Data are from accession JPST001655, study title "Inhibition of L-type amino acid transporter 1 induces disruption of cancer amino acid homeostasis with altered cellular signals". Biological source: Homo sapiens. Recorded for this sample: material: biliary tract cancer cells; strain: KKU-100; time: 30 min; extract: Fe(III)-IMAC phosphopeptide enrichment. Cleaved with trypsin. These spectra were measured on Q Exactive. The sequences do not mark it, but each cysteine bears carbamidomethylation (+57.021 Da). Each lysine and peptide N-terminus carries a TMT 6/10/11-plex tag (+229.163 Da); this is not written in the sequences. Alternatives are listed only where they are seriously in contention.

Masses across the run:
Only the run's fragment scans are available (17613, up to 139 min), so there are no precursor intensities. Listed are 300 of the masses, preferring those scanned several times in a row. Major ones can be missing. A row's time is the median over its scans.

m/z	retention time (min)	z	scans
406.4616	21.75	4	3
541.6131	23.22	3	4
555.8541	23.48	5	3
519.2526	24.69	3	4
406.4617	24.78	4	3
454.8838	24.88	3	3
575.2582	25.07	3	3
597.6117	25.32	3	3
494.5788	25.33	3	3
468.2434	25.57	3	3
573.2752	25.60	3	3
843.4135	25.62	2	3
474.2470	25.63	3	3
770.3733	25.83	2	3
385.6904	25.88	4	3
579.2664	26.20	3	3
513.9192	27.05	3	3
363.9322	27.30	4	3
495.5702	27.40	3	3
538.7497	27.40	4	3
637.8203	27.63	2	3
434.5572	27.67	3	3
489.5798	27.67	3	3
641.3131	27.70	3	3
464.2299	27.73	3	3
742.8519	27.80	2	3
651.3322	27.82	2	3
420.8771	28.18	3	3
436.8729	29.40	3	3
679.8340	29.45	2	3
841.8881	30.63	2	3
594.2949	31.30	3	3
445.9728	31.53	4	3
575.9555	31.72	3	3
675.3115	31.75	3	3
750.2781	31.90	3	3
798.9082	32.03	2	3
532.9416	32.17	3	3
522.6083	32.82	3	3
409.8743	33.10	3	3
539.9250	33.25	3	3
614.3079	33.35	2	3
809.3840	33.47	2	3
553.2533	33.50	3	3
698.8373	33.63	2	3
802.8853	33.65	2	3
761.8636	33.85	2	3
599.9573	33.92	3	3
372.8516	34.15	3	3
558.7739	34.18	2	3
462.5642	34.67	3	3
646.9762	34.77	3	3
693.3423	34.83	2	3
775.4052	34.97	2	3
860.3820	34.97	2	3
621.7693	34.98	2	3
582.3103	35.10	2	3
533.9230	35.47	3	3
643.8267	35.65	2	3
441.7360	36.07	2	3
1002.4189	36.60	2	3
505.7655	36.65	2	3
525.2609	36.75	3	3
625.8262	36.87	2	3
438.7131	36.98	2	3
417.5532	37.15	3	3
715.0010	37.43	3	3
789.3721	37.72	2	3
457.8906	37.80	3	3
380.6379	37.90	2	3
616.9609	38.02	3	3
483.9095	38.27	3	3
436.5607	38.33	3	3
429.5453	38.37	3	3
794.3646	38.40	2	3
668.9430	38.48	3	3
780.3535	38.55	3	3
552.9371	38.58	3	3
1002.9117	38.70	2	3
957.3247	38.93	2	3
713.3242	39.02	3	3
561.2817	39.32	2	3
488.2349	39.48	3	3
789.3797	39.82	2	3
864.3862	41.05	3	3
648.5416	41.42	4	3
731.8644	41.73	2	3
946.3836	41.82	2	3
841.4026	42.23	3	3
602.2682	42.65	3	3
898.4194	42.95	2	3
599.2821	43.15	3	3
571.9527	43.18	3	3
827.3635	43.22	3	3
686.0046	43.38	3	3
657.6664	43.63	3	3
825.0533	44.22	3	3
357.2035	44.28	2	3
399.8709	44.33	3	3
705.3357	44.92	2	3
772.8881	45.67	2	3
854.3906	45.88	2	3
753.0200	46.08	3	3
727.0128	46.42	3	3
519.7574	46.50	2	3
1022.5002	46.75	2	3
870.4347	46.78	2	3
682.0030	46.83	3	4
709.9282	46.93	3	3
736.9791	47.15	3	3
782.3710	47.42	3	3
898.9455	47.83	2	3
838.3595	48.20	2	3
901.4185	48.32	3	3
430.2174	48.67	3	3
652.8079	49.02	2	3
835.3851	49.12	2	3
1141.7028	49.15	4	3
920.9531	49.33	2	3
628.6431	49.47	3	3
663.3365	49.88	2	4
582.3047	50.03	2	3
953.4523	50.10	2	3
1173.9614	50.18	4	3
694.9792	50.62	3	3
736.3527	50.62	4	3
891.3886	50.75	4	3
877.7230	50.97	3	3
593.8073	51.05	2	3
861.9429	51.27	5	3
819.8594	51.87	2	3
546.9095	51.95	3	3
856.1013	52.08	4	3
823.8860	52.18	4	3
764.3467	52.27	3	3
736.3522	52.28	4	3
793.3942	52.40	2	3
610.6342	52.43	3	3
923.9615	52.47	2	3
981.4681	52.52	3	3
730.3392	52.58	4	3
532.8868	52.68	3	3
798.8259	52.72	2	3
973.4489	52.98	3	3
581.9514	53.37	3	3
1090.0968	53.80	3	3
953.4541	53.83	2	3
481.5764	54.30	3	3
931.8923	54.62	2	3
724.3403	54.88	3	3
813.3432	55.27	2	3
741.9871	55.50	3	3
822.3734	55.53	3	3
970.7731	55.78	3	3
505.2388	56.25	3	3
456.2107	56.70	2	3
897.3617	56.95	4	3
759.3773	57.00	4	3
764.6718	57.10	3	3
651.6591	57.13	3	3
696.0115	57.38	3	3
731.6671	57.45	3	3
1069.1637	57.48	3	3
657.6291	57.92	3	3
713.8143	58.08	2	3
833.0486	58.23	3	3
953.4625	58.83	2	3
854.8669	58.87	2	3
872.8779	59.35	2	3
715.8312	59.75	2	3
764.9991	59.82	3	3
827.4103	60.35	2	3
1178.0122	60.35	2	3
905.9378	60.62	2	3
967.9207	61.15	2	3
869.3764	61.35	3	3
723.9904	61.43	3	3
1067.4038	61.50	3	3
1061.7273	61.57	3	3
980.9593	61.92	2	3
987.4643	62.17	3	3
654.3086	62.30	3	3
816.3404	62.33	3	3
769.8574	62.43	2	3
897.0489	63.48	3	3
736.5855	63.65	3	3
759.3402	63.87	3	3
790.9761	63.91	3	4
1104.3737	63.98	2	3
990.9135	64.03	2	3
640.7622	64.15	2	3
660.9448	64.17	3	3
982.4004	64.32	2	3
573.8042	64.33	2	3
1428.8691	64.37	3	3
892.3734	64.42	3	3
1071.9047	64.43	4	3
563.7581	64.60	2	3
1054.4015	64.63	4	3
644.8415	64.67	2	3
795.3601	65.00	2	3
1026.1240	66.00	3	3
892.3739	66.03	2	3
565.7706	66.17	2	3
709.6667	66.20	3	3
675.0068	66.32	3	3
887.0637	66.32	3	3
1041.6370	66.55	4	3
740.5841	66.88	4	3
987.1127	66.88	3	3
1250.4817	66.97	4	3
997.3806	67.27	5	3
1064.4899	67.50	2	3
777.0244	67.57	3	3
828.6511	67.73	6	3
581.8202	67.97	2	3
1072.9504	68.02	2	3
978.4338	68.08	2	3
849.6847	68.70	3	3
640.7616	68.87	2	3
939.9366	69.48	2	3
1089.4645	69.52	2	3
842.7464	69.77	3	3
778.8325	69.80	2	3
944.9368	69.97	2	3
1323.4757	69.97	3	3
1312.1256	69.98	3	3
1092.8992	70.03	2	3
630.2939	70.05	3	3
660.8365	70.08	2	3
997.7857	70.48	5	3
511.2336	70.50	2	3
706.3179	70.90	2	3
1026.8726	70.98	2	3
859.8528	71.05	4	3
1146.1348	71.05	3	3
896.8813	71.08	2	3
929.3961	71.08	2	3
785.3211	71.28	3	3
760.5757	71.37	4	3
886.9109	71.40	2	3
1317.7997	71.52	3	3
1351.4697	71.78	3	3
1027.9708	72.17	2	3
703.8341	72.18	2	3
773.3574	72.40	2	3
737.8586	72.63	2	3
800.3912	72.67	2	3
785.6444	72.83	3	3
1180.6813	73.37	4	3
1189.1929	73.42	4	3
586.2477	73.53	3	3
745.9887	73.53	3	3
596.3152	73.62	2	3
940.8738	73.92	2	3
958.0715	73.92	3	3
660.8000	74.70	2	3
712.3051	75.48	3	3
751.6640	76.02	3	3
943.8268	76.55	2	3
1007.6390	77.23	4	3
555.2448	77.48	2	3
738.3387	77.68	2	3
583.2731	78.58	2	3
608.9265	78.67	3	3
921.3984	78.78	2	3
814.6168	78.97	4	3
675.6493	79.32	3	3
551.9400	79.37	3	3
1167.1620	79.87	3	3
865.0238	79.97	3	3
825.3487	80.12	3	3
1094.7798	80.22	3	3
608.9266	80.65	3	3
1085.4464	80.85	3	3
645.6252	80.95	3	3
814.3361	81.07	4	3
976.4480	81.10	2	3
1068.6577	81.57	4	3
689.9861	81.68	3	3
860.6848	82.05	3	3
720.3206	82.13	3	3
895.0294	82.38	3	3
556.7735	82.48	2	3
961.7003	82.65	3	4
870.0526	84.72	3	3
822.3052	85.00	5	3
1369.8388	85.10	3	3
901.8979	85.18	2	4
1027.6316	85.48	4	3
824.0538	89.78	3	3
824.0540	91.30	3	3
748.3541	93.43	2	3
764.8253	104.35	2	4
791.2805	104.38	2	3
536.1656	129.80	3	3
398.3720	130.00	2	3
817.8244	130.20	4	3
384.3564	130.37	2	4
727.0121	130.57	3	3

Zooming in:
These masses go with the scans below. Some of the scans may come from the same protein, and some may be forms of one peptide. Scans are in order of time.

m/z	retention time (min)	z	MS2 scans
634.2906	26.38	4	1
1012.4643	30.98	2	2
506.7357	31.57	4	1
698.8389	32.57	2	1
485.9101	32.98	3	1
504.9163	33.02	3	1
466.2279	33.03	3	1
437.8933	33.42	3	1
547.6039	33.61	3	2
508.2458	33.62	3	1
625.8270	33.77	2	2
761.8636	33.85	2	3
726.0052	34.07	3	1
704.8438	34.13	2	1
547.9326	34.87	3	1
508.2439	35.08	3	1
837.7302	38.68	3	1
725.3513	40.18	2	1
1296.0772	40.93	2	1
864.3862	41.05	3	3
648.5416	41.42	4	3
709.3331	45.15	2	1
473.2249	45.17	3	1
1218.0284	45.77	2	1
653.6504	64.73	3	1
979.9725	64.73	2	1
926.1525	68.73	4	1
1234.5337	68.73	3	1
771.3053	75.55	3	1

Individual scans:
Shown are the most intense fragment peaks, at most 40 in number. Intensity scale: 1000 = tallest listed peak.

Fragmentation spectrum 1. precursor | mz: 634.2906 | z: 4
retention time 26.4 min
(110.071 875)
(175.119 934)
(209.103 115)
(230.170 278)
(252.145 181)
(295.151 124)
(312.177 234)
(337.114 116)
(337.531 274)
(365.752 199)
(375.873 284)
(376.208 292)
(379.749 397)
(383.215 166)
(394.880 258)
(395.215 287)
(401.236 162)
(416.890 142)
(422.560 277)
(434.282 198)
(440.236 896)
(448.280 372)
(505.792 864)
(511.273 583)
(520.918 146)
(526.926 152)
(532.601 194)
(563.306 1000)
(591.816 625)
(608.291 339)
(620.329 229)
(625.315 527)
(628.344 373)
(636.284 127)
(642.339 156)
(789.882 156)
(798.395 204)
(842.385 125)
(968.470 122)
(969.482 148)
Matches: {"GNKHDDGTQS[Phospho]DSENAGAHR": "70%", "GNKHDDGTQSDS[Phospho]ENAGAHR": "25%"}
Ion assignments (top candidate): 563.306 [b6++] | 175.119 [y1] | 440.236 [y4] | 110.071 [Imm-H] | 505.792 [b5++] | 591.816 [b7++] | 511.273 [y5] | 625.315 [y6] | 379.749 [b3++] | 448.280 [b4++] | 608.291 [y6-NH3] | 376.208 [b6+++ M+1] | 395.215 [b7+++ M+1] | 375.873 [b6+++] | 230.170 [intact tag] | 337.531 [b5+++] | 394.880 [b7+++] | 312.177 [y2] | 798.395 [b11-H3PO4++] | 383.215 [y3] | 401.236 [b2] | 642.339 [b8++] | 295.151 [y2-NH3] | 209.103 [AH internal]

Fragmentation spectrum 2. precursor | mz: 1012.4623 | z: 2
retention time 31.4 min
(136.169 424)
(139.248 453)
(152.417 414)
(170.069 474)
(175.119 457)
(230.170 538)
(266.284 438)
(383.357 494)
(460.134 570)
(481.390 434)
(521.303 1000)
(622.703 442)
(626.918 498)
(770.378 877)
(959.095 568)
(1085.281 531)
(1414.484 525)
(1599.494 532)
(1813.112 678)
Matches: {"GPHHLDNSS[Phospho]PGPGSEAR": "50%", "GPHHLDNS[Phospho]SPGPGSEAR": "10%"}
Ion assignments (top candidate): 521.303 [b3] | 770.378 [y8] | 230.170 [intact tag] | 175.119 [y1]

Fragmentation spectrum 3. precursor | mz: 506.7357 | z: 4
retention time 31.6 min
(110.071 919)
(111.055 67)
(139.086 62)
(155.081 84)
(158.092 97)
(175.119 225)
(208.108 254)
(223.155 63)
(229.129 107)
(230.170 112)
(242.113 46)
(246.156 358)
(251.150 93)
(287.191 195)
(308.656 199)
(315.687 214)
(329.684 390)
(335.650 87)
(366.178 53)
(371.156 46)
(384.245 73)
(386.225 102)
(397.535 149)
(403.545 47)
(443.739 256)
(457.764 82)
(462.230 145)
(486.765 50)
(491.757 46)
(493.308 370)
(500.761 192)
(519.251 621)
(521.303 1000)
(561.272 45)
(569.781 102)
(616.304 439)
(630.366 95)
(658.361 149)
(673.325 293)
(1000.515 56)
Matches: {"GPHHLDNSS[Phospho]PGPGSEAR": "80%", "GPHHLDNS[Phospho]SPGPGSEAR": "20%"}
Ion assignments (top candidate): 521.303 [b3] | 110.071 [Imm-H] | 519.251 [y5] | 616.304 [y6] | 329.684 [b4++] | 493.308 [a3] | 246.156 [y2] | 673.325 [y7] | 443.739 [b6++] | 175.119 [y1] | 308.656 [y6++] | 287.191 [b1] | 500.761 [b7++] | 658.361 [b4] | 462.230 [y4] | 230.170 [intact tag] | 229.129 [y2-NH3] | 386.225 [b5++] | 158.092 [y1-NH3] | 630.366 [a4] | 251.150 [HL internal] | 155.081 [PG internal] | 384.245 [b2] | 223.155 [HL-CO internal] | 1000.515 [b7] | 366.178 [HLD internal] | 491.757 [b7-H2O++] | 242.113 [PGS internal] | 371.156 [PGSE internal]

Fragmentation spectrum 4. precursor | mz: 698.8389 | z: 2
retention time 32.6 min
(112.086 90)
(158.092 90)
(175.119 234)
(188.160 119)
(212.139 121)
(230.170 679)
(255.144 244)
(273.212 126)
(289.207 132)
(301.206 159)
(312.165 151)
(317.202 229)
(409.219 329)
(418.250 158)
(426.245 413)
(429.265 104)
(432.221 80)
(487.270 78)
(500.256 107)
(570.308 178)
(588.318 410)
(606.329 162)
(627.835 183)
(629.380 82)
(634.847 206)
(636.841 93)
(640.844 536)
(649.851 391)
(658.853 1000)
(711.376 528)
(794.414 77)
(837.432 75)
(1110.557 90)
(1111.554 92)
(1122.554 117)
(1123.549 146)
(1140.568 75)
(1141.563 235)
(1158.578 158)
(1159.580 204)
Matches: {"STST[Phospho]PTSPGPR": "70%", "STSTPTS[Phospho]PGPR": "15%", "STS[Phospho]TPTSPGPR": "10%"}
Ion assignments (top candidate): 230.170 [intact tag] | 711.376 [y7] | 426.245 [y4] | 588.318 [b4-H3PO4] | 649.851 [prec-H3PO4++] | 409.219 [y4-NH3] | 255.144 [y2-NH3] | 175.119 [y1] | 317.202 [b1] | 418.250 [b2] | 312.165 [y3-NH3] | 289.207 [a1] | 158.092 [y1-NH3] | 112.086 [Imm-R-NH3] | 487.270 [b3-H2O] | 794.414 [y8-H3PO4]

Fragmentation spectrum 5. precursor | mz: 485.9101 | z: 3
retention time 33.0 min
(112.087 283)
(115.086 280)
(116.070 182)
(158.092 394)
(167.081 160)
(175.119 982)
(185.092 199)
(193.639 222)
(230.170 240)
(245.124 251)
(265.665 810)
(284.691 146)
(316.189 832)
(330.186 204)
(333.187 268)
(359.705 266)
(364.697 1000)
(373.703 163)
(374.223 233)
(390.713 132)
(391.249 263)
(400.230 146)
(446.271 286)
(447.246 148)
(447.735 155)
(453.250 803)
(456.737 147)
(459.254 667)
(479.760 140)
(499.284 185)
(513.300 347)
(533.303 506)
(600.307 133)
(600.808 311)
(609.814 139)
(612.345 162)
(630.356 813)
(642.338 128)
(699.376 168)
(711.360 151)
Matches: {"SGRES[Phospho]PSLASR": "99%"}
Ion assignments: 364.697 [b5-H3PO4++] | 175.119 [y1] | 630.356 [y6] | 265.665 [b3++] | 453.250 [prec-H3PO4+++] | 533.303 [y5] | 158.092 [y1-NH3] | 513.300 [b3-NH3] | 446.271 [y4] | 112.087 [Imm-R-NH3] | 333.187 [y3] | 245.124 [y2-NH3] | 230.170 [intact tag] | 374.223 [b2] | 330.186 [b4++] | 185.092 [PS internal] | 699.376 [y7-H3PO4] | 612.345 [y6-H2O] | 167.081 [PS-H2O internal] | 456.737 [b7-H3PO4++] | 642.338 [b4-NH3]

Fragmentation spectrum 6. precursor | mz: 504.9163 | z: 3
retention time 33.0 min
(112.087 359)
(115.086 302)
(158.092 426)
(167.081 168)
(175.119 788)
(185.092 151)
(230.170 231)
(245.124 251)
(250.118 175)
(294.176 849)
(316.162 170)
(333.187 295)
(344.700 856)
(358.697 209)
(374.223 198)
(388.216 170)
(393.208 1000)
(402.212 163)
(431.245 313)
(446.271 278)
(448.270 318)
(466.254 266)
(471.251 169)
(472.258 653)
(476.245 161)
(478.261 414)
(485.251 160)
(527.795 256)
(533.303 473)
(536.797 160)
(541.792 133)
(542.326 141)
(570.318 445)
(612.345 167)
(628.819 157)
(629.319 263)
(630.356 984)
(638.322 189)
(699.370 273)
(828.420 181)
Compared with scan 5, this peptide measures about 57.02 Da heavier. Recurring here: scan 5's y1, y3, y4, y5 and y6. Shifted by that mass, divided by the ion's charge: that scan's b2 to 431.245 (b3 here), b3++ to 294.176 (b4++ here), b4++ to 358.697 (b5++ here).
Matches: {"GSGRES[Phospho]PSLASR": "99%"}
Ion assignments: 393.208 [b6-H3PO4++] | 630.356 [y6] | 294.176 [b4++] | 175.119 [y1] | 472.258 [prec-H3PO4+++] | 533.303 [y5] | 570.318 [b4-NH3] | 158.092 [y1-NH3] | 112.087 [Imm-R-NH3] | 431.245 [b3] | 333.187 [y3] | 446.271 [y4] | 245.124 [y2-NH3] | 230.170 [intact tag] | 358.697 [b5++] | 374.223 [b2] | 828.420 [y8-H3PO4] | 316.162 [y3-NH3] | 167.081 [PS-H2O internal] | 612.345 [y6-H2O] | 485.251 [b8-H3PO4++] | 185.092 [PS internal] | 541.792 [b9-H3PO4++]

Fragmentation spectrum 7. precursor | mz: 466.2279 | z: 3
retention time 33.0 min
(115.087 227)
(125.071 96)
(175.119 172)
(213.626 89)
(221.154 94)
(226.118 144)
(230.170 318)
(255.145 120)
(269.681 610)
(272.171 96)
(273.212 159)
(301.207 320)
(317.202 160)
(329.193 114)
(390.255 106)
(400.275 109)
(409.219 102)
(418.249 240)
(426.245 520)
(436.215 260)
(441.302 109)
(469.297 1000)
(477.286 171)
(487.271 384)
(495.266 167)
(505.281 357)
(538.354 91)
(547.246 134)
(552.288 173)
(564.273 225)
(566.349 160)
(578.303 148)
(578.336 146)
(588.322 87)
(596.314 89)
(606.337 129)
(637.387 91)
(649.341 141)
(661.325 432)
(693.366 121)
Matches: {"STSTPTS[Phospho]PGPR": "95%"}
Ion assignments: 426.245 [y4] | 487.271 [b3-H2O] | 505.281 [b3] | 230.170 [intact tag] | 418.249 [b2] | 175.119 [y1] | 477.286 [a3] | 495.266 [y5-H3PO4] | 317.202 [b1] | 693.366 [y7-H3PO4] | 255.145 [y2-NH3] | 329.193 [y3] | 390.255 [a2] | 409.219 [y4-NH3] | 272.171 [y2] | 213.626 [y4++] | 596.314 [y6-H3PO4] | 588.322 [b4-H2O]

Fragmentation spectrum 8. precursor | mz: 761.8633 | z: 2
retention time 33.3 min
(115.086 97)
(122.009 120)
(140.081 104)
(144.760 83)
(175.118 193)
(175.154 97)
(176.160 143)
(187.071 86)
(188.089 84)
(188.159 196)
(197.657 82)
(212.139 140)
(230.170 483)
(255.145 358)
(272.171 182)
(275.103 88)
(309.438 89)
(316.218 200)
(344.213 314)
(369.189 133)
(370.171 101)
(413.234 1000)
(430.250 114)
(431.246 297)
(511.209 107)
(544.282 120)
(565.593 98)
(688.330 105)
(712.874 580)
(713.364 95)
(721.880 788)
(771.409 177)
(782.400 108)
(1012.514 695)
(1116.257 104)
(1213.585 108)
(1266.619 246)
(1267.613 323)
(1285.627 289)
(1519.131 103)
Matches: {"NS[Phospho]PGSQVASNPR": "99%"}
Ion assignments: 413.234 [b2-H3PO4] | 1012.514 [y10] | 712.874 [prec-H3PO4++] | 230.170 [intact tag] | 255.145 [y2-NH3] | 344.213 [b1] | 316.218 [a1] | 175.118 [y1] | 272.171 [y2] | 771.409 [y7] | 369.189 [y3-NH3] | 544.282 [y5] | 782.400 [b6-H3PO4] | 511.209 [b2] | 370.171 [PGSQ internal]

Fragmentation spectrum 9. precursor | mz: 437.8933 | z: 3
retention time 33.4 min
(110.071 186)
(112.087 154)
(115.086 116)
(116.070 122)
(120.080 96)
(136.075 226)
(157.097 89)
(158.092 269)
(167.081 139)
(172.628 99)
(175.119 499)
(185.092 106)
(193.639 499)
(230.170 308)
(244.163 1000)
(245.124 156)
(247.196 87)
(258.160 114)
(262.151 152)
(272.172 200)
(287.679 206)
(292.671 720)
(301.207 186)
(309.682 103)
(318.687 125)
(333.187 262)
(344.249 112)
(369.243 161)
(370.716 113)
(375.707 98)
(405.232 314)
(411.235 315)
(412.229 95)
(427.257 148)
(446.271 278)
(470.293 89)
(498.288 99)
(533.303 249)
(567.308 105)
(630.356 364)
Relative to scan 5, this peptide measures about 144.05 Da lighter. The peaks in common include scan 5's y1, y3, y4, y5 and y6. Moved by the same mass, divided by the ion's charge: that scan's b3++ to 193.639 (b1++ here), b4++ to 258.160 (b2++ here).
Matches: {"RES[Phospho]PSLASR": "99%"}
Ion assignments: 292.671 [b3-H3PO4++] | 175.119 [y1] | 193.639 [b1++] | 630.356 [y6] | 405.232 [prec-H3PO4+++] | 230.170 [intact tag] | 446.271 [y4] | 158.092 [y1-NH3] | 333.187 [y3] | 533.303 [y5] | 245.124 [y2-NH3] | 112.087 [Imm-R-NH3] | 262.151 [y2] | 167.081 [PS-H2O internal] | 258.160 [b2++] | 185.092 [PS internal] | 498.288 [b2-NH3] | 157.097 [PS-CO internal]

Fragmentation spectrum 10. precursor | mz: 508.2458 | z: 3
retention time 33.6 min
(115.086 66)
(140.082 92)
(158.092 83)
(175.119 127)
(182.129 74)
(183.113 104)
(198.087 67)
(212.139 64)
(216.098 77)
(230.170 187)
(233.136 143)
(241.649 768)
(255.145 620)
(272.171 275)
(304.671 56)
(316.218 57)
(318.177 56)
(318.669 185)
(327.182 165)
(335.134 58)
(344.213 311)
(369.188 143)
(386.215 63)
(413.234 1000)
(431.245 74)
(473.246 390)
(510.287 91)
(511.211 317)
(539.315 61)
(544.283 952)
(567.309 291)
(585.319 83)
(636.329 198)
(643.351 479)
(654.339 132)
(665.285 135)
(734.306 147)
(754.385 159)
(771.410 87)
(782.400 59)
The same neutral mass as scan 8, at another charge and at about the same time. Recurring here: scan 8's b1, b2, y1, y2, y5 and y7.
Matches: {"NS[Phospho]PGSQVASNPR": "99%"}
Ion assignments: 413.234 [b2-H3PO4] | 544.283 [y5] | 255.145 [y2-NH3] | 643.351 [y6] | 473.246 [y4] | 511.211 [b2] | 344.213 [b1] | 567.309 [b4-H3PO4] | 272.171 [y2] | 230.170 [intact tag] | 754.385 [y7-NH3] | 734.306 [b5-H2O] | 369.188 [y3-NH3] | 665.285 [b4] | 654.339 [b5-H3PO4] | 175.119 [y1] | 510.287 [b3-H3PO4] | 771.410 [y7] | 158.092 [y1-NH3] | 216.098 [SQ internal] | 198.087 [SQ-H2O internal] | 386.215 [y3] | 782.400 [b6-H3PO4] | 316.218 [a1]

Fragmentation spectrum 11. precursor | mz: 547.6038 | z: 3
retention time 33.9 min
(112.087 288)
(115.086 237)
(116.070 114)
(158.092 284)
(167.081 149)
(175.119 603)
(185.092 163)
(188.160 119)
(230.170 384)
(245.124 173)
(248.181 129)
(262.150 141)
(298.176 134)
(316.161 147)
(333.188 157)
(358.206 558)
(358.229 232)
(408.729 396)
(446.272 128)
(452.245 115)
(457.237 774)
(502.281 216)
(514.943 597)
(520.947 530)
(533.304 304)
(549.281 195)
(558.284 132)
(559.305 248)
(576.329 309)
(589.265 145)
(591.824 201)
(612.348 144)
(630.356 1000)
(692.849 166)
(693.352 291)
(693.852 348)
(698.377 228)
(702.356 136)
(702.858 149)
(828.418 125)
Against scan 6, the neutral mass is about 128.06 Da heavier. Shared peaks include that scan's y1, y3, y4, y5 and y6. Moved by the same mass, divided by the ion's charge: scan 6's b2 to 502.281 (b3 here), b3 to 559.305 (b4 here), b4++ to 358.206 (b5++ here).
Matches: {"QGSGRES[Phospho]PSLASR": "99%"}
Ion assignments: 630.356 [y6] | 457.237 [b7-H3PO4++] | 175.119 [y1] | 514.943 [prec-H3PO4+++] | 358.206 [b5++] | 230.170 [intact tag] | 533.304 [y5] | 112.087 [Imm-R-NH3] | 158.092 [y1-NH3] | 559.305 [b4] | 358.229 [b1] | 698.377 [b5-NH3] | 502.281 [b3] | 549.281 [b9-H3PO4++] | 245.124 [y2-NH3] | 185.092 [PS internal] | 333.188 [y3] | 167.081 [PS-H2O internal] | 316.161 [y3-NH3] | 589.265 [b9-H2O++] | 612.348 [y6-H2O] | 262.150 [y2] | 298.176 [PSL internal] | 446.272 [y4] | 828.418 [y8-H3PO4]

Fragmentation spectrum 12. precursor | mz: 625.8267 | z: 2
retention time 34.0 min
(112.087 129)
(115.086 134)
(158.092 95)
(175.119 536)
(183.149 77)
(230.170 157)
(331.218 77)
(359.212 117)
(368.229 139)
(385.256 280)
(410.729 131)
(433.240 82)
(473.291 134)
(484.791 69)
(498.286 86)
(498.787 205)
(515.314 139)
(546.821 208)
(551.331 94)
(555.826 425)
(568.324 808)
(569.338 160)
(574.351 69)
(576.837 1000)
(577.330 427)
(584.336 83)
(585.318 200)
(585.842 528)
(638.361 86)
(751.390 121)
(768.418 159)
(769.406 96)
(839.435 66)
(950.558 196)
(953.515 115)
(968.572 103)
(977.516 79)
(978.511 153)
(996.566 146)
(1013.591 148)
Matches: {"ERS[Phospho]PSPLR": "55%", "ERSPS[Phospho]PLR": "40%"}
Ion assignments (top candidate): 576.837 [prec-H3PO4++] | 175.119 [y1] | 385.256 [y3] | 569.338 [y5] | 768.418 [b5-H3PO4] | 230.170 [intact tag] | 515.314 [b2] | 368.229 [y3-NH3] | 112.087 [Imm-R-NH3] | 359.212 [b1] | 158.092 [y1-NH3] | 551.331 [y5-H2O] | 638.361 [y6-H3PO4] | 498.286 [b2-NH3] | 584.336 [b3-H3PO4] | 433.240 [b6-H3PO4++] | 331.218 [a1]

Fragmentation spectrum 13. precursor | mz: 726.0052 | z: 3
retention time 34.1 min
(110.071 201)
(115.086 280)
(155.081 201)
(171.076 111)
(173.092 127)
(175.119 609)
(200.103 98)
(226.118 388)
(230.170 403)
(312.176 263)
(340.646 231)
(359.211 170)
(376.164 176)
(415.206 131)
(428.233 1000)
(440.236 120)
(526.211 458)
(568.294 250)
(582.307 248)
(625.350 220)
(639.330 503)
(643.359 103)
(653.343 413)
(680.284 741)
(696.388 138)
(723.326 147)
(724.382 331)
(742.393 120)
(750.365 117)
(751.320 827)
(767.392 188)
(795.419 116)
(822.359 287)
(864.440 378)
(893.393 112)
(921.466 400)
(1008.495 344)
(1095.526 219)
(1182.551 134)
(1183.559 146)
Matches: {"ES[Phospho]PGAAATSSSGPQAQQHR": "99%"}
Ion assignments: 428.233 [b2-H3PO4] | 751.320 [b5] | 680.284 [b4] | 175.119 [y1] | 639.330 [y5] | 526.211 [b2] | 653.343 [b5-H3PO4] | 230.170 [intact tag] | 921.466 [y8] | 226.118 [PQ internal] | 864.440 [y7] | 1008.495 [y9] | 724.382 [b6-H3PO4] | 822.359 [b6] | 312.176 [y2] | 568.294 [y4] | 582.307 [b4-H3PO4] | 1095.526 [y10] | 110.071 [Imm-H] | 155.081 [PG internal] | 767.392 [y6] | 359.211 [b1] | 723.326 [a5] | 1183.559 [y11 M+1] | 1182.551 [y11] | 173.092 [AT internal] | 440.236 [y3] | 750.365 [y6-NH3] | 795.419 [b7-H3PO4] | 893.393 [b7] | 200.103 [QA internal]

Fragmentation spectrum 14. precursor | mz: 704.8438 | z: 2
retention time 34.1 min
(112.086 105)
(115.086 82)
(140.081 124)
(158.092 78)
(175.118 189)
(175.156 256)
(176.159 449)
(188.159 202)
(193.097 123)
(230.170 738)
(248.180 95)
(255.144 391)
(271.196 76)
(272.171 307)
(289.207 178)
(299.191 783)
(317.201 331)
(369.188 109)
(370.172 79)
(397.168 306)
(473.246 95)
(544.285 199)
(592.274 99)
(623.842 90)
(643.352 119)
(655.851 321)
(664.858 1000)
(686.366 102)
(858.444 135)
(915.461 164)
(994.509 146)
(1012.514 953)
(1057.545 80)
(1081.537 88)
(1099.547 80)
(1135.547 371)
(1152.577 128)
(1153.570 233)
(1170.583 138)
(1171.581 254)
Relative to scan 8, the neutral mass is about 114.04 Da lighter. Shared peaks include that scan's y1, y2, y5 and y10. Moved by the same mass: scan 8's b2 to 397.168 (b1 here).
Matches: {"S[Phospho]PGSQVASNPR": "99%"}
Ion assignments: 1012.514 [y10] | 230.170 [intact tag] | 255.144 [y2-NH3] | 655.851 [prec-H3PO4++] | 272.171 [y2] | 397.168 [b1] | 544.285 [y5] | 175.118 [y1] | 915.461 [y9] | 994.509 [y10-H2O] | 858.444 [y8] | 643.352 [y6] | 369.188 [y3-NH3] | 112.086 [Imm-R-NH3] | 473.246 [y4] | 370.172 [PGSQ internal] | 158.092 [y1-NH3]

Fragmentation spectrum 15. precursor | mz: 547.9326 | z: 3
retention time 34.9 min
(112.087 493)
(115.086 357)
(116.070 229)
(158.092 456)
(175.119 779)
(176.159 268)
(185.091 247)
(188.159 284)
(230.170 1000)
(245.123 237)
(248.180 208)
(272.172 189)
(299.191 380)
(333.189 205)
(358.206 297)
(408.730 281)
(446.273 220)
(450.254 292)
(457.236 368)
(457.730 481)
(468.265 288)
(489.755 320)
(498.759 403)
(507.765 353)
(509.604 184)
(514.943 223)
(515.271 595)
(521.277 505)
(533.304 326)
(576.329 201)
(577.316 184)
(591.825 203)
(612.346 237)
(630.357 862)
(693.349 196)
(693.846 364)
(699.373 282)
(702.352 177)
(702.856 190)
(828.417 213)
Matches: {"QGSGRES[Phospho]PSLASR isolated at M+1": "80%"}
Ion assignments: 230.170 [intact tag] | 630.357 [y6] | 175.119 [y1] | 521.277 [y10-H3PO4++] | 112.087 [Imm-R-NH3] | 158.092 [y1-NH3] | 457.236 [b7-H3PO4++] | 533.304 [y5] | 358.206 [b5++] | 699.373 [y7-H3PO4] | 245.123 [y2-NH3] | 612.346 [y6-H2O] | 514.943 [prec-H3PO4+++] | 446.273 [y4] | 828.417 [y8-H3PO4] | 333.189 [y3]

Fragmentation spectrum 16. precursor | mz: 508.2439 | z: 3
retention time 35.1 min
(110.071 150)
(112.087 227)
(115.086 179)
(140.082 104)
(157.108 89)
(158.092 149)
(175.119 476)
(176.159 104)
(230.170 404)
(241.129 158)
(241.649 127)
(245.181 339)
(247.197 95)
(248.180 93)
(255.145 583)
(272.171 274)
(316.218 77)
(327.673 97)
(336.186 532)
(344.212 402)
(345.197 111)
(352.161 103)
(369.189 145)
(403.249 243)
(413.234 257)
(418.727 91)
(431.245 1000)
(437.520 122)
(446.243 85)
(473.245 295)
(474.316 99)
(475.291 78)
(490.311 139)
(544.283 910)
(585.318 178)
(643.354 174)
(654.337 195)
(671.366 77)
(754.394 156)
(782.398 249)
Same neutral mass as scan 8, in a different charge state, but 2 min later. A modification may sit on another residue here, which would move the fragments between the two sites. Shared peaks include that scan's b1, y1, y2 and y5.
Matches: {"NSPGS[Phospho]QVASNPR": "99%"}
Ion assignments: 431.245 [b2] | 544.283 [y5] | 255.145 [y2-NH3] | 175.119 [y1] | 230.170 [intact tag] | 344.212 [b1] | 473.245 [y4] | 272.171 [y2] | 413.234 [b2-H2O] | 782.398 [b6-H3PO4] | 403.249 [a2] | 112.087 [Imm-R-NH3] | 654.337 [b5-H3PO4] | 585.318 [b4] | 643.354 [y6] | 158.092 [y1-NH3] | 369.189 [y3-NH3] | 157.108 [y1-H2O] | 316.218 [a1]

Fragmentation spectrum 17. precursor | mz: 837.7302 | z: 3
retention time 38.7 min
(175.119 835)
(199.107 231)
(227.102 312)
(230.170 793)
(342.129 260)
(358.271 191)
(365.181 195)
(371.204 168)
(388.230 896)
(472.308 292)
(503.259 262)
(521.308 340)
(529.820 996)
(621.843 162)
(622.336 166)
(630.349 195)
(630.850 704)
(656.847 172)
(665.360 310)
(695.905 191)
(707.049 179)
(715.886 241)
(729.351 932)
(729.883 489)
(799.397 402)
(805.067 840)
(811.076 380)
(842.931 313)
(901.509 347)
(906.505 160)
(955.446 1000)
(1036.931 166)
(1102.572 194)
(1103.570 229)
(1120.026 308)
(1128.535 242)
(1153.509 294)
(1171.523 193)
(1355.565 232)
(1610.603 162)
Matches: {"RKAEDSDS[Phospho]EPEPEDNVR": "80%", "RKAEDS[Phospho]DSEPEPEDNVR": "20%"}
Ion assignments (top candidate): 955.446 [y8] | 529.820 [b5++] | 729.351 [y6] | 388.230 [y3] | 805.067 [prec-H3PO4+++] | 175.119 [y1] | 230.170 [intact tag] | 630.850 [b7++] | 729.883 [b9-H3PO4++] | 521.308 [b5-NH3++] | 842.931 [b11-H3PO4++] | 227.102 [EP internal] | 665.360 [b8-H3PO4++] | 1153.509 [y10-H3PO4] | 472.308 [b4++] | 503.259 [y4] | 342.129 [PED internal] | 1355.565 [y12-H3PO4] | 199.107 [EP-CO internal] | 365.181 [y6++] | 371.204 [y3-NH3] | 622.336 [b7-NH3++] | 621.843 [b7-H2O++]

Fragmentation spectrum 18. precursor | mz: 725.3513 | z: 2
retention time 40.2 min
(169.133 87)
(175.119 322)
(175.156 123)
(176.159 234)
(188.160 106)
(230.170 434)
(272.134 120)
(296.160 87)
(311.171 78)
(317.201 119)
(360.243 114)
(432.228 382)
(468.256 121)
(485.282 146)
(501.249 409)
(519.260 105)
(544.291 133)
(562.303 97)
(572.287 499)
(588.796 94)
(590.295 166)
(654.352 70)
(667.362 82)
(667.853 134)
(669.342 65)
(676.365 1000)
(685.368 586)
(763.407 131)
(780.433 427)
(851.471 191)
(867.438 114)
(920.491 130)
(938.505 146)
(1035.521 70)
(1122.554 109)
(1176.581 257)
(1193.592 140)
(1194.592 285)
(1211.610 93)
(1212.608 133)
Matches: {"SDS[Phospho]APPTPVNR": "99%"}
Ion assignments: 676.365 [prec-H3PO4++] | 572.287 [b4-H3PO4] | 230.170 [intact tag] | 780.433 [y7] | 501.249 [b3-H3PO4] | 432.228 [b2] | 175.119 [y1] | 851.471 [y8] | 485.282 [y4] | 763.407 [y7-NH3] | 920.491 [y9-H3PO4] | 468.256 [y4-NH3] | 272.134 [y2-NH3] | 317.201 [b1] | 867.438 [b7-H3PO4] | 296.160 [PPT internal] | 311.171 [PVN internal] | 1035.521 [y10-H3PO4] | 669.342 [b5-H3PO4]

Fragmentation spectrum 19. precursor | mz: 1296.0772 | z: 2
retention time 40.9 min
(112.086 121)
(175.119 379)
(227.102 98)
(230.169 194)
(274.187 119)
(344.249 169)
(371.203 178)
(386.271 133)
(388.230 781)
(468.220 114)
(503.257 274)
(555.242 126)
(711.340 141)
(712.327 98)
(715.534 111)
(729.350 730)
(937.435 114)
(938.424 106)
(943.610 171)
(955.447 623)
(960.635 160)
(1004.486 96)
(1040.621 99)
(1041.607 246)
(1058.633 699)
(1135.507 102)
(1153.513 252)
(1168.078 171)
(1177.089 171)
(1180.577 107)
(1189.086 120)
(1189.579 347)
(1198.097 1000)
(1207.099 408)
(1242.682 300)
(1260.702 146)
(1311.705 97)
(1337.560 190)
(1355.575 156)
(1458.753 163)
Matches: {"RKAEDS[Phospho]DS[Phospho]EPEPEDNVR": "99%"}
Ion assignments: 388.230 [y3] | 729.350 [y6] | 1058.633 [b5] | 955.447 [y8] | 175.119 [y1] | 1242.682 [b7-H3PO4] | 503.257 [y4] | 1153.513 [y10-H3PO4] | 1041.607 [b5-NH3] | 230.169 [intact tag] | 371.203 [y3-NH3] | 943.610 [b4] | 711.340 [y6-H2O] | 386.271 [b1] | 555.242 [PEDNV internal] | 112.086 [Imm-R-NH3] | 274.187 [y2] | 937.435 [y8-H2O] | 715.534 [a2] | 938.424 [y8-NH3] | 1040.621 [b5-H2O] | 712.327 [y6-NH3] | 227.102 [EP internal]

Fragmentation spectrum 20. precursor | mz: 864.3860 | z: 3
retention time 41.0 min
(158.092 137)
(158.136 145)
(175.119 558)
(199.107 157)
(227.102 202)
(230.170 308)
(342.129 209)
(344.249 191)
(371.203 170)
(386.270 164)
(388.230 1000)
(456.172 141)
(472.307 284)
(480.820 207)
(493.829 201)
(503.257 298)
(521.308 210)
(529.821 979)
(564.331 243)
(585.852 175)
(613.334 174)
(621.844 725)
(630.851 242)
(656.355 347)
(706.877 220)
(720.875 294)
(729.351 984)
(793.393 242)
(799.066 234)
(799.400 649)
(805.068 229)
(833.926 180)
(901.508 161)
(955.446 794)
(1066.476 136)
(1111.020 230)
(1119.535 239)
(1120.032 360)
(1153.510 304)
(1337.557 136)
The same neutral mass as scan 19, at another charge and at about the same time. Recurring here: scan 19's b1, y1, y3, y4, y6 and y8.
Matches: {"RKAEDS[Phospho]DS[Phospho]EPEPEDNVR": "99%"}
Ion assignments: 388.230 [y3] | 729.351 [y6] | 529.821 [b5++] | 955.446 [y8] | 621.844 [b7-H3PO4++] | 175.119 [y1] | 230.170 [intact tag] | 1153.510 [y10-H3PO4] | 503.257 [y4] | 472.307 [b4++] | 564.331 [b6-H3PO4++] | 521.308 [b5-NH3++] | 342.129 [PED internal] | 227.102 [EP internal] | 371.203 [y3-NH3] | 386.270 [b1] | 199.107 [EP-CO internal] | 456.172 [PEDN internal] | 158.092 [y1-NH3] | 1066.476 [y9-H2O]

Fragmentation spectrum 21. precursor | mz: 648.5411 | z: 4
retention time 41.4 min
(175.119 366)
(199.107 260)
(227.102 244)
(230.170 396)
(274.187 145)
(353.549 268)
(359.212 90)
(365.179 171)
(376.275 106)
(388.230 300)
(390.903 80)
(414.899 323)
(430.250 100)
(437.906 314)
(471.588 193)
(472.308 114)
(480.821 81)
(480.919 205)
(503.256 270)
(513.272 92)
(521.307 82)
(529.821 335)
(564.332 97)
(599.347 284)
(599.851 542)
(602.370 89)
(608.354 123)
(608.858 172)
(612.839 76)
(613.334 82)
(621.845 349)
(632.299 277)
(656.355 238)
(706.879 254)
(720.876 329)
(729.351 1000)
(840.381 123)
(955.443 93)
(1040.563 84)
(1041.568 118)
Same neutral mass as scan 20, in a different charge state and at about the same time. The peaks in common include that scan's b4++, b5++, y1, y3, y4, y6 and y8.
Matches: {"RKAEDS[Phospho]DS[Phospho]EPEPEDNVR": "99%"}
Ion assignments: 729.351 [y6] | 230.170 [intact tag] | 175.119 [y1] | 621.845 [b7-H3PO4++] | 529.821 [b5++] | 388.230 [y3] | 632.299 [y5] | 503.256 [y4] | 353.549 [b5+++] | 199.107 [EP-CO internal] | 227.102 [EP internal] | 365.179 [y6++] | 274.187 [y2] | 840.381 [y7-H2O] | 472.308 [b4++] | 564.332 [b6-H3PO4++] | 955.443 [y8] | 521.307 [b5-NH3++]

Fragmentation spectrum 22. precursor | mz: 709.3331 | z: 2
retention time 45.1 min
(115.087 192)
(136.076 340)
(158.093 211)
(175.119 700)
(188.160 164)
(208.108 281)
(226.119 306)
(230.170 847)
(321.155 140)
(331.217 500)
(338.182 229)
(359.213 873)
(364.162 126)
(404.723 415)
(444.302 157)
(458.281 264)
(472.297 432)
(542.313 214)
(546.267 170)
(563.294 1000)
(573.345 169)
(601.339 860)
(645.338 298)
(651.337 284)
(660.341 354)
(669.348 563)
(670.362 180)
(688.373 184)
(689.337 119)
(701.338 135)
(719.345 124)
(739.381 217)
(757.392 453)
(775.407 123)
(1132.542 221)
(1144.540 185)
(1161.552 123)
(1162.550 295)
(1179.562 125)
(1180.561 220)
Matches: {"EIESS[Phospho]PQYR": "98%"}
Ion assignments: 563.294 [y4] | 359.213 [b1] | 601.339 [b3] | 230.170 [intact tag] | 175.119 [y1] | 331.217 [a1] | 757.392 [b5-H3PO4] | 472.297 [b2] | 660.341 [prec-H3PO4++] | 136.076 [Imm-Y] | 226.119 [PQ internal] | 338.182 [y2] | 158.093 [y1-NH3] | 688.373 [b4] | 670.362 [b4-H2O] | 546.267 [y4-NH3] | 573.345 [a3] | 444.302 [a2] | 321.155 [y2-NH3] | 719.345 [y6-H3PO4]

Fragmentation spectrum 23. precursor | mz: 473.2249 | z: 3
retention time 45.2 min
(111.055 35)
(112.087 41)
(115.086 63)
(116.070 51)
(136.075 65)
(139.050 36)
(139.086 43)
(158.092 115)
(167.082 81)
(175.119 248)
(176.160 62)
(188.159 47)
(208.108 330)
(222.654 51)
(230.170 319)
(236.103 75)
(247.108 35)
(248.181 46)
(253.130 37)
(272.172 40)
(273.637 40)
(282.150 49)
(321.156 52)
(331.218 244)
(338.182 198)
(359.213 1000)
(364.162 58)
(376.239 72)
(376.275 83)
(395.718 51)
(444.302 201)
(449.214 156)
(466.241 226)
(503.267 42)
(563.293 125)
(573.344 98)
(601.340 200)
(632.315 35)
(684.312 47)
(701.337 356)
The same neutral mass as scan 22, at another charge and at about the same time. The peaks in common include that scan's b1, b3, y1, y2 and y4.
Matches: {"EIESS[Phospho]PQYR": "85%", "EIES[Phospho]SPQYR": "10%"}
Ion assignments (top candidate): 359.213 [b1] | 230.170 [intact tag] | 175.119 [y1] | 331.218 [a1] | 466.241 [y3] | 444.302 [a2] | 601.340 [b3] | 338.182 [y2] | 449.214 [y3-NH3] | 563.293 [y4] | 158.092 [y1-NH3] | 573.344 [a3] | 136.075 [Imm-Y] | 321.156 [y2-NH3] | 282.150 [y4++] | 112.087 [Imm-R-NH3] | 273.637 [y4-NH3++] | 632.315 [y5-H3PO4]

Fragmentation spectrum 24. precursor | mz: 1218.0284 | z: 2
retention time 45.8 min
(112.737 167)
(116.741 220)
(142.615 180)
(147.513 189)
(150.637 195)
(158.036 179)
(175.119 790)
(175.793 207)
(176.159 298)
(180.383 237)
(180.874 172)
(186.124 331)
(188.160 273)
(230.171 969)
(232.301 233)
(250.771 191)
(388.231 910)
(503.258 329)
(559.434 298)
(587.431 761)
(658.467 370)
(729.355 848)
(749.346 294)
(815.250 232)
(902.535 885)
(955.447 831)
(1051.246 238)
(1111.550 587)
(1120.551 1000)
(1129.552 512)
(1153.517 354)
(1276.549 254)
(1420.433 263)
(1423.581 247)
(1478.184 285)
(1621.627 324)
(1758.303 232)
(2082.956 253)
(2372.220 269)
Against scan 21, the neutral mass is about 156.09 Da lighter. Shared peaks include that scan's y1, y3, y4, y6 and y8.
Matches: {"KAEDS[Phospho]DS[Phospho]EPEPEDNVR": "99%"}
Ion assignments: 230.171 [intact tag] | 388.231 [y3] | 902.535 [b4] | 729.355 [y6] | 955.447 [y8] | 175.119 [y1] | 587.431 [b1] | 658.467 [b2] | 1153.517 [y10-H3PO4] | 503.258 [y4] | 559.434 [a1]

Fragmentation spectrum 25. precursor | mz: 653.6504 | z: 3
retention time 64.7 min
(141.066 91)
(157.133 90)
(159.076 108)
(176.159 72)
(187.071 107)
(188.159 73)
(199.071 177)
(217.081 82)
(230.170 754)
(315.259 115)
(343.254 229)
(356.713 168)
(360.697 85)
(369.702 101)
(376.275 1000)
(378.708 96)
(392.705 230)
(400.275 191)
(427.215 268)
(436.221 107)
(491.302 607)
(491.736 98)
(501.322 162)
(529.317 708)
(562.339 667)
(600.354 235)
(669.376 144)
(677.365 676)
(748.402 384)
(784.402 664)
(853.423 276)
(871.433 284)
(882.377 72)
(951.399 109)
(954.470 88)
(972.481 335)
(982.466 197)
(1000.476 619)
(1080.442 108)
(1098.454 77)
Matches: {"LGEAS[Phospho]DSELADADK": "99%"}
Ion assignments: 376.275 [y1] | 230.170 [intact tag] | 529.317 [b3] | 677.365 [y4] | 562.339 [y3] | 784.402 [b6-H3PO4] | 1000.476 [b8-H3PO4] | 491.302 [y2] | 748.402 [y5] | 871.433 [b7-H3PO4] | 600.354 [b4] | 343.254 [b1] | 400.275 [b2] | 199.071 [SE-H2O internal] | 501.322 [a3] | 669.376 [b5-H3PO4] | 315.259 [a1] | 951.399 [b7-H2O] | 1080.442 [b8-H2O] | 159.076 [GE-CO internal] | 187.071 [GE internal] | 217.081 [SE internal] | 1098.454 [b8] | 882.377 [b6]

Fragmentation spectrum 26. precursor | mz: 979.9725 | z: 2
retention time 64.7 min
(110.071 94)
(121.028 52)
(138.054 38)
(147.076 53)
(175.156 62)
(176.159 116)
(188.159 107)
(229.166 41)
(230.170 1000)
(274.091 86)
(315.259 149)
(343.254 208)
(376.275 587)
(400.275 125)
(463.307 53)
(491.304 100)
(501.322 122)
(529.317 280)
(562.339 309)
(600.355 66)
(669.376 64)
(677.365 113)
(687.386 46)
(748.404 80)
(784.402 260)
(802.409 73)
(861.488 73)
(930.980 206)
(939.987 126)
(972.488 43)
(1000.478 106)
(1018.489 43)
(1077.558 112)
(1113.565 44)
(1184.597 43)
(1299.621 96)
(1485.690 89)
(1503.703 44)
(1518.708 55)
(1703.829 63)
The same neutral mass as scan 25, at another charge and at about the same time. A modification may sit on another residue here, which would move the fragments between the two sites. Recurring here: that scan's b2, b3, b4, y1, y2, y3, y4 and y5.
Matches: {"LGEASDS[Phospho]ELADADK": "80%", "LGEAS[Phospho]DSELADADK": "20%"}
Ion assignments (top candidate): 230.170 [intact tag] | 376.275 [y1] | 562.339 [y3] | 529.317 [b3] | 784.402 [b6-H2O] | 343.254 [b1] | 930.980 [prec-H3PO4++] | 315.259 [a1] | 400.275 [b2] | 501.322 [a3] | 677.365 [y4] | 1000.478 [b8-H3PO4] | 491.304 [y2] | 1299.621 [b11-H3PO4] | 1485.690 [b13-H3PO4] | 748.404 [y5] | 802.409 [b6] | 861.488 [y6] | 600.355 [b4] | 669.376 [b5-H2O] | 1518.708 [y13-H3PO4] | 687.386 [b5] | 1113.565 [b9-H3PO4] | 1184.597 [b10-H3PO4]

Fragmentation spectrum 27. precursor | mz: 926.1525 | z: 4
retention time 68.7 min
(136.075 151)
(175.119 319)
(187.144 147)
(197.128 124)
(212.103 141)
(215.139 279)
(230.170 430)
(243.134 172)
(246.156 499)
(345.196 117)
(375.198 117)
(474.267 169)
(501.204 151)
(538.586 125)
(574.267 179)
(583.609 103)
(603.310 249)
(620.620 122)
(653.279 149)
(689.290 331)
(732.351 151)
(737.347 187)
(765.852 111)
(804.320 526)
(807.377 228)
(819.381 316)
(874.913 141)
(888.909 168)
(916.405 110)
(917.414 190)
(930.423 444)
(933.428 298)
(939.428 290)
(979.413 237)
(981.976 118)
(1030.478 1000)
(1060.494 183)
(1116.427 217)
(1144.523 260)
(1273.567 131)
Matches: {"DNDDDQS[Phospho]DKGTYT[Phospho]IELENPNSEEVEAR": "40%", "DNDDDQS[Phospho]DKGT[Phospho]YTIELENPNSEEVEAR": "30%", "DNDDDQS[Phospho]DKGTY[Phospho]TIELENPNSEEVEAR": "25%"}
Ion assignments (top candidate): 1030.478 [y9] | 804.320 [b5] | 246.156 [y2] | 230.170 [intact tag] | 689.290 [b4] | 175.119 [y1] | 819.381 [y7] | 933.428 [y8] | 215.139 [IE-CO internal] | 1144.523 [y10] | 603.310 [y5] | 1116.427 [b8-H3PO4] | 737.347 [b9-H3PO4++] | 574.267 [b3] | 243.134 [IE internal] | 474.267 [y4] | 136.075 [Imm-Y] | 732.351 [y6] | 212.103 [NP internal] | 1273.567 [y11] | 345.196 [b1] | 375.198 [y3] | 765.852 [b10-H3PO4++] | 916.405 [y8-NH3]

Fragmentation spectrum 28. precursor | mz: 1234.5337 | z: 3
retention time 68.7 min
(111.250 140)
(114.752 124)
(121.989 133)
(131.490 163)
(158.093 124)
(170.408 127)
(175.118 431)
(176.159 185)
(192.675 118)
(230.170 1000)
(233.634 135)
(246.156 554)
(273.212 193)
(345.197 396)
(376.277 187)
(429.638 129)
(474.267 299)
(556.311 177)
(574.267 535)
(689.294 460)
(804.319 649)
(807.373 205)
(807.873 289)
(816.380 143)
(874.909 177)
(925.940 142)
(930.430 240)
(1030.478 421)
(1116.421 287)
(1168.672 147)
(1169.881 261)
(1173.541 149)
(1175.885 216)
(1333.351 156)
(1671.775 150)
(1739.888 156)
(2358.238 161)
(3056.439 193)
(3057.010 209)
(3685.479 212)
Matches: {"DNDDDQS[Phospho]DKGTYT[Phospho]IELENPNSEEVEAR": "35%", "DNDDDQS[Phospho]DKGTY[Phospho]TIELENPNSEEVEAR": "30%", "DNDDDQSDKGT[Phospho]Y[Phospho]TIELENPNSEEVEAR": "10%", "DNDDDQSDKGT[Phospho]YT[Phospho]IELENPNSEEVEAR": "5%"}
Ion assignments (top candidate): 230.170 [intact tag] | 804.319 [b5] | 246.156 [y2] | 574.267 [b3] | 689.294 [b4] | 175.118 [y1] | 1030.478 [y9] | 345.197 [b1] | 474.267 [y4] | 1116.421 [b8-H3PO4] | 816.380 [b11-H3PO4++] | 158.093 [y1-NH3]

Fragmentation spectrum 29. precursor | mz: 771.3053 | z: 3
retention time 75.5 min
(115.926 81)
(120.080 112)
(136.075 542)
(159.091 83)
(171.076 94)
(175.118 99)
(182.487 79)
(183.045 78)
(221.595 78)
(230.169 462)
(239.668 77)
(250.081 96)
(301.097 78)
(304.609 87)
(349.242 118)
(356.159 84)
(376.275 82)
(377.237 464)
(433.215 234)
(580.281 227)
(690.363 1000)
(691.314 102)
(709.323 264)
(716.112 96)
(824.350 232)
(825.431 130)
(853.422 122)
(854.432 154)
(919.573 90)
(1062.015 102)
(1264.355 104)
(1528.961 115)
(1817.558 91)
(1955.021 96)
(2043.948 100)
Matches: {"FPTDYAS[Phospho]TS[Phospho]EDEFGSNR": "45%", "FPTDYAS[Phospho]T[Phospho]SEDEFGSNR": "30%", "FPTDYAST[Phospho]S[Phospho]EDEFGSNR": "25%"}
Ion assignments (top candidate): 690.363 [b4] | 136.075 [Imm-Y] | 377.237 [b1] | 230.169 [intact tag] | 709.323 [y6] | 433.215 [y4] | 824.350 [y7] | 580.281 [y5] | 825.431 [a5] | 853.422 [b5] | 349.242 [a1] | 120.080 [Imm-F] | 691.314 [y6-H2O] | 175.118 [y1]

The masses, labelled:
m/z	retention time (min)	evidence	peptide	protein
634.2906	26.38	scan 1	GNKHDDGTQS[Phospho]DSENAGAHR (site uncertain)	CEP170
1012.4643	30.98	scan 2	GPHHLDNSS[Phospho]PGPGSEAR (uncertain)	ATXN2L, if the peptide is right
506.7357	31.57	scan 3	GPHHLDNSS[Phospho]PGPGSEAR (site uncertain)	ATXN2L
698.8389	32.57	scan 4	STST[Phospho]PTSPGPR (site uncertain)	ATXN2L
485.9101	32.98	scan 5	SGRES[Phospho]PSLASR	ATXN2L
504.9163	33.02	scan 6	GSGRES[Phospho]PSLASR	ATXN2L
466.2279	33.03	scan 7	STSTPTS[Phospho]PGPR	ATXN2L
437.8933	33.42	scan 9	RES[Phospho]PSLASR	ATXN2L
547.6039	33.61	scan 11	QGSGRES[Phospho]PSLASR	ATXN2L
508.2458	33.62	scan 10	NS[Phospho]PGSQVASNPR	XRN2
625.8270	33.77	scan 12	ERS[Phospho]PSPLR (site uncertain)	CARHSP1
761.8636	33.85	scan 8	NS[Phospho]PGSQVASNPR	XRN2
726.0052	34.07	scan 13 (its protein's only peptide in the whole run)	ES[Phospho]PGAAATSSSGPQAQQHR	MEPCE (rests on one peptide)
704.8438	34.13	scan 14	S[Phospho]PGSQVASNPR	XRN2
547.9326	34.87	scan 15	QGSGRES[Phospho]PSLASR isolated at M+1 (uncertain)	ATXN2L, if the peptide is right
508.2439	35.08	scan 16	NSPGS[Phospho]QVASNPR	XRN2
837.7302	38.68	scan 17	RKAEDSDS[Phospho]EPEPEDNVR (site uncertain)	XRN2
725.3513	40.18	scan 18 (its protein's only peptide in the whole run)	SDS[Phospho]APPTPVNR	RALGAPB (rests on one peptide)
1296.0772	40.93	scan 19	RKAEDS[Phospho]DS[Phospho]EPEPEDNVR	XRN2
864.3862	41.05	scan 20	RKAEDS[Phospho]DS[Phospho]EPEPEDNVR	XRN2
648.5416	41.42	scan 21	RKAEDS[Phospho]DS[Phospho]EPEPEDNVR	XRN2
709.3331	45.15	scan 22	EIESS[Phospho]PQYR	ATXN2L
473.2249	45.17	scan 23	EIESS[Phospho]PQYR (site uncertain)	ATXN2L
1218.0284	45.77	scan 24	KAEDS[Phospho]DS[Phospho]EPEPEDNVR	XRN2
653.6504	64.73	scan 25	LGEAS[Phospho]DSELADADK	CEP170
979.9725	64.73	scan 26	LGEASDS[Phospho]ELADADK (site uncertain)	CEP170
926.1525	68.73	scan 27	DNDDDQS[Phospho]DKGTYT[Phospho]IELENPNSEEVEAR (site uncertain)	CEP170
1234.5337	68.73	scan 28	DNDDDQS[Phospho]DKGTYT[Phospho]IELENPNSEEVEAR (only a guess)	CEP170, if the peptide is right
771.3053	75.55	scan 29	FPTDYAS[Phospho]TS[Phospho]EDEFGSNR (site uncertain)	CEP170

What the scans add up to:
- Scans 1, 25, 26, 27 and 29: 4 peptides of Centrosomal protein of 170 kDa (CEP170, Q5SW79). These scans cover residues 370-388, 491-517, 1108-1121 and 1233-1249 of its 1584 residues. Scan 28 may belong here too.
- Scans 3, 4, 5, 6, 7, 9, 11, 22 and 23: 7 peptides of Ataxin-2-like protein (ATXN2L, Q8WWM7). These scans cover residues 302-310, 333-345, 383-399 and 678-688 of its 1075 residues. Scans 2 and 15 may belong here too.
- Scans 8, 10, 14, 16, 17, 19, 20, 21 and 24: 4 peptides of 5'-3' exoribonuclease 2 (XRN2, Q9H0D6). These scans cover residues 447-458 and 494-510 of its 950 residues.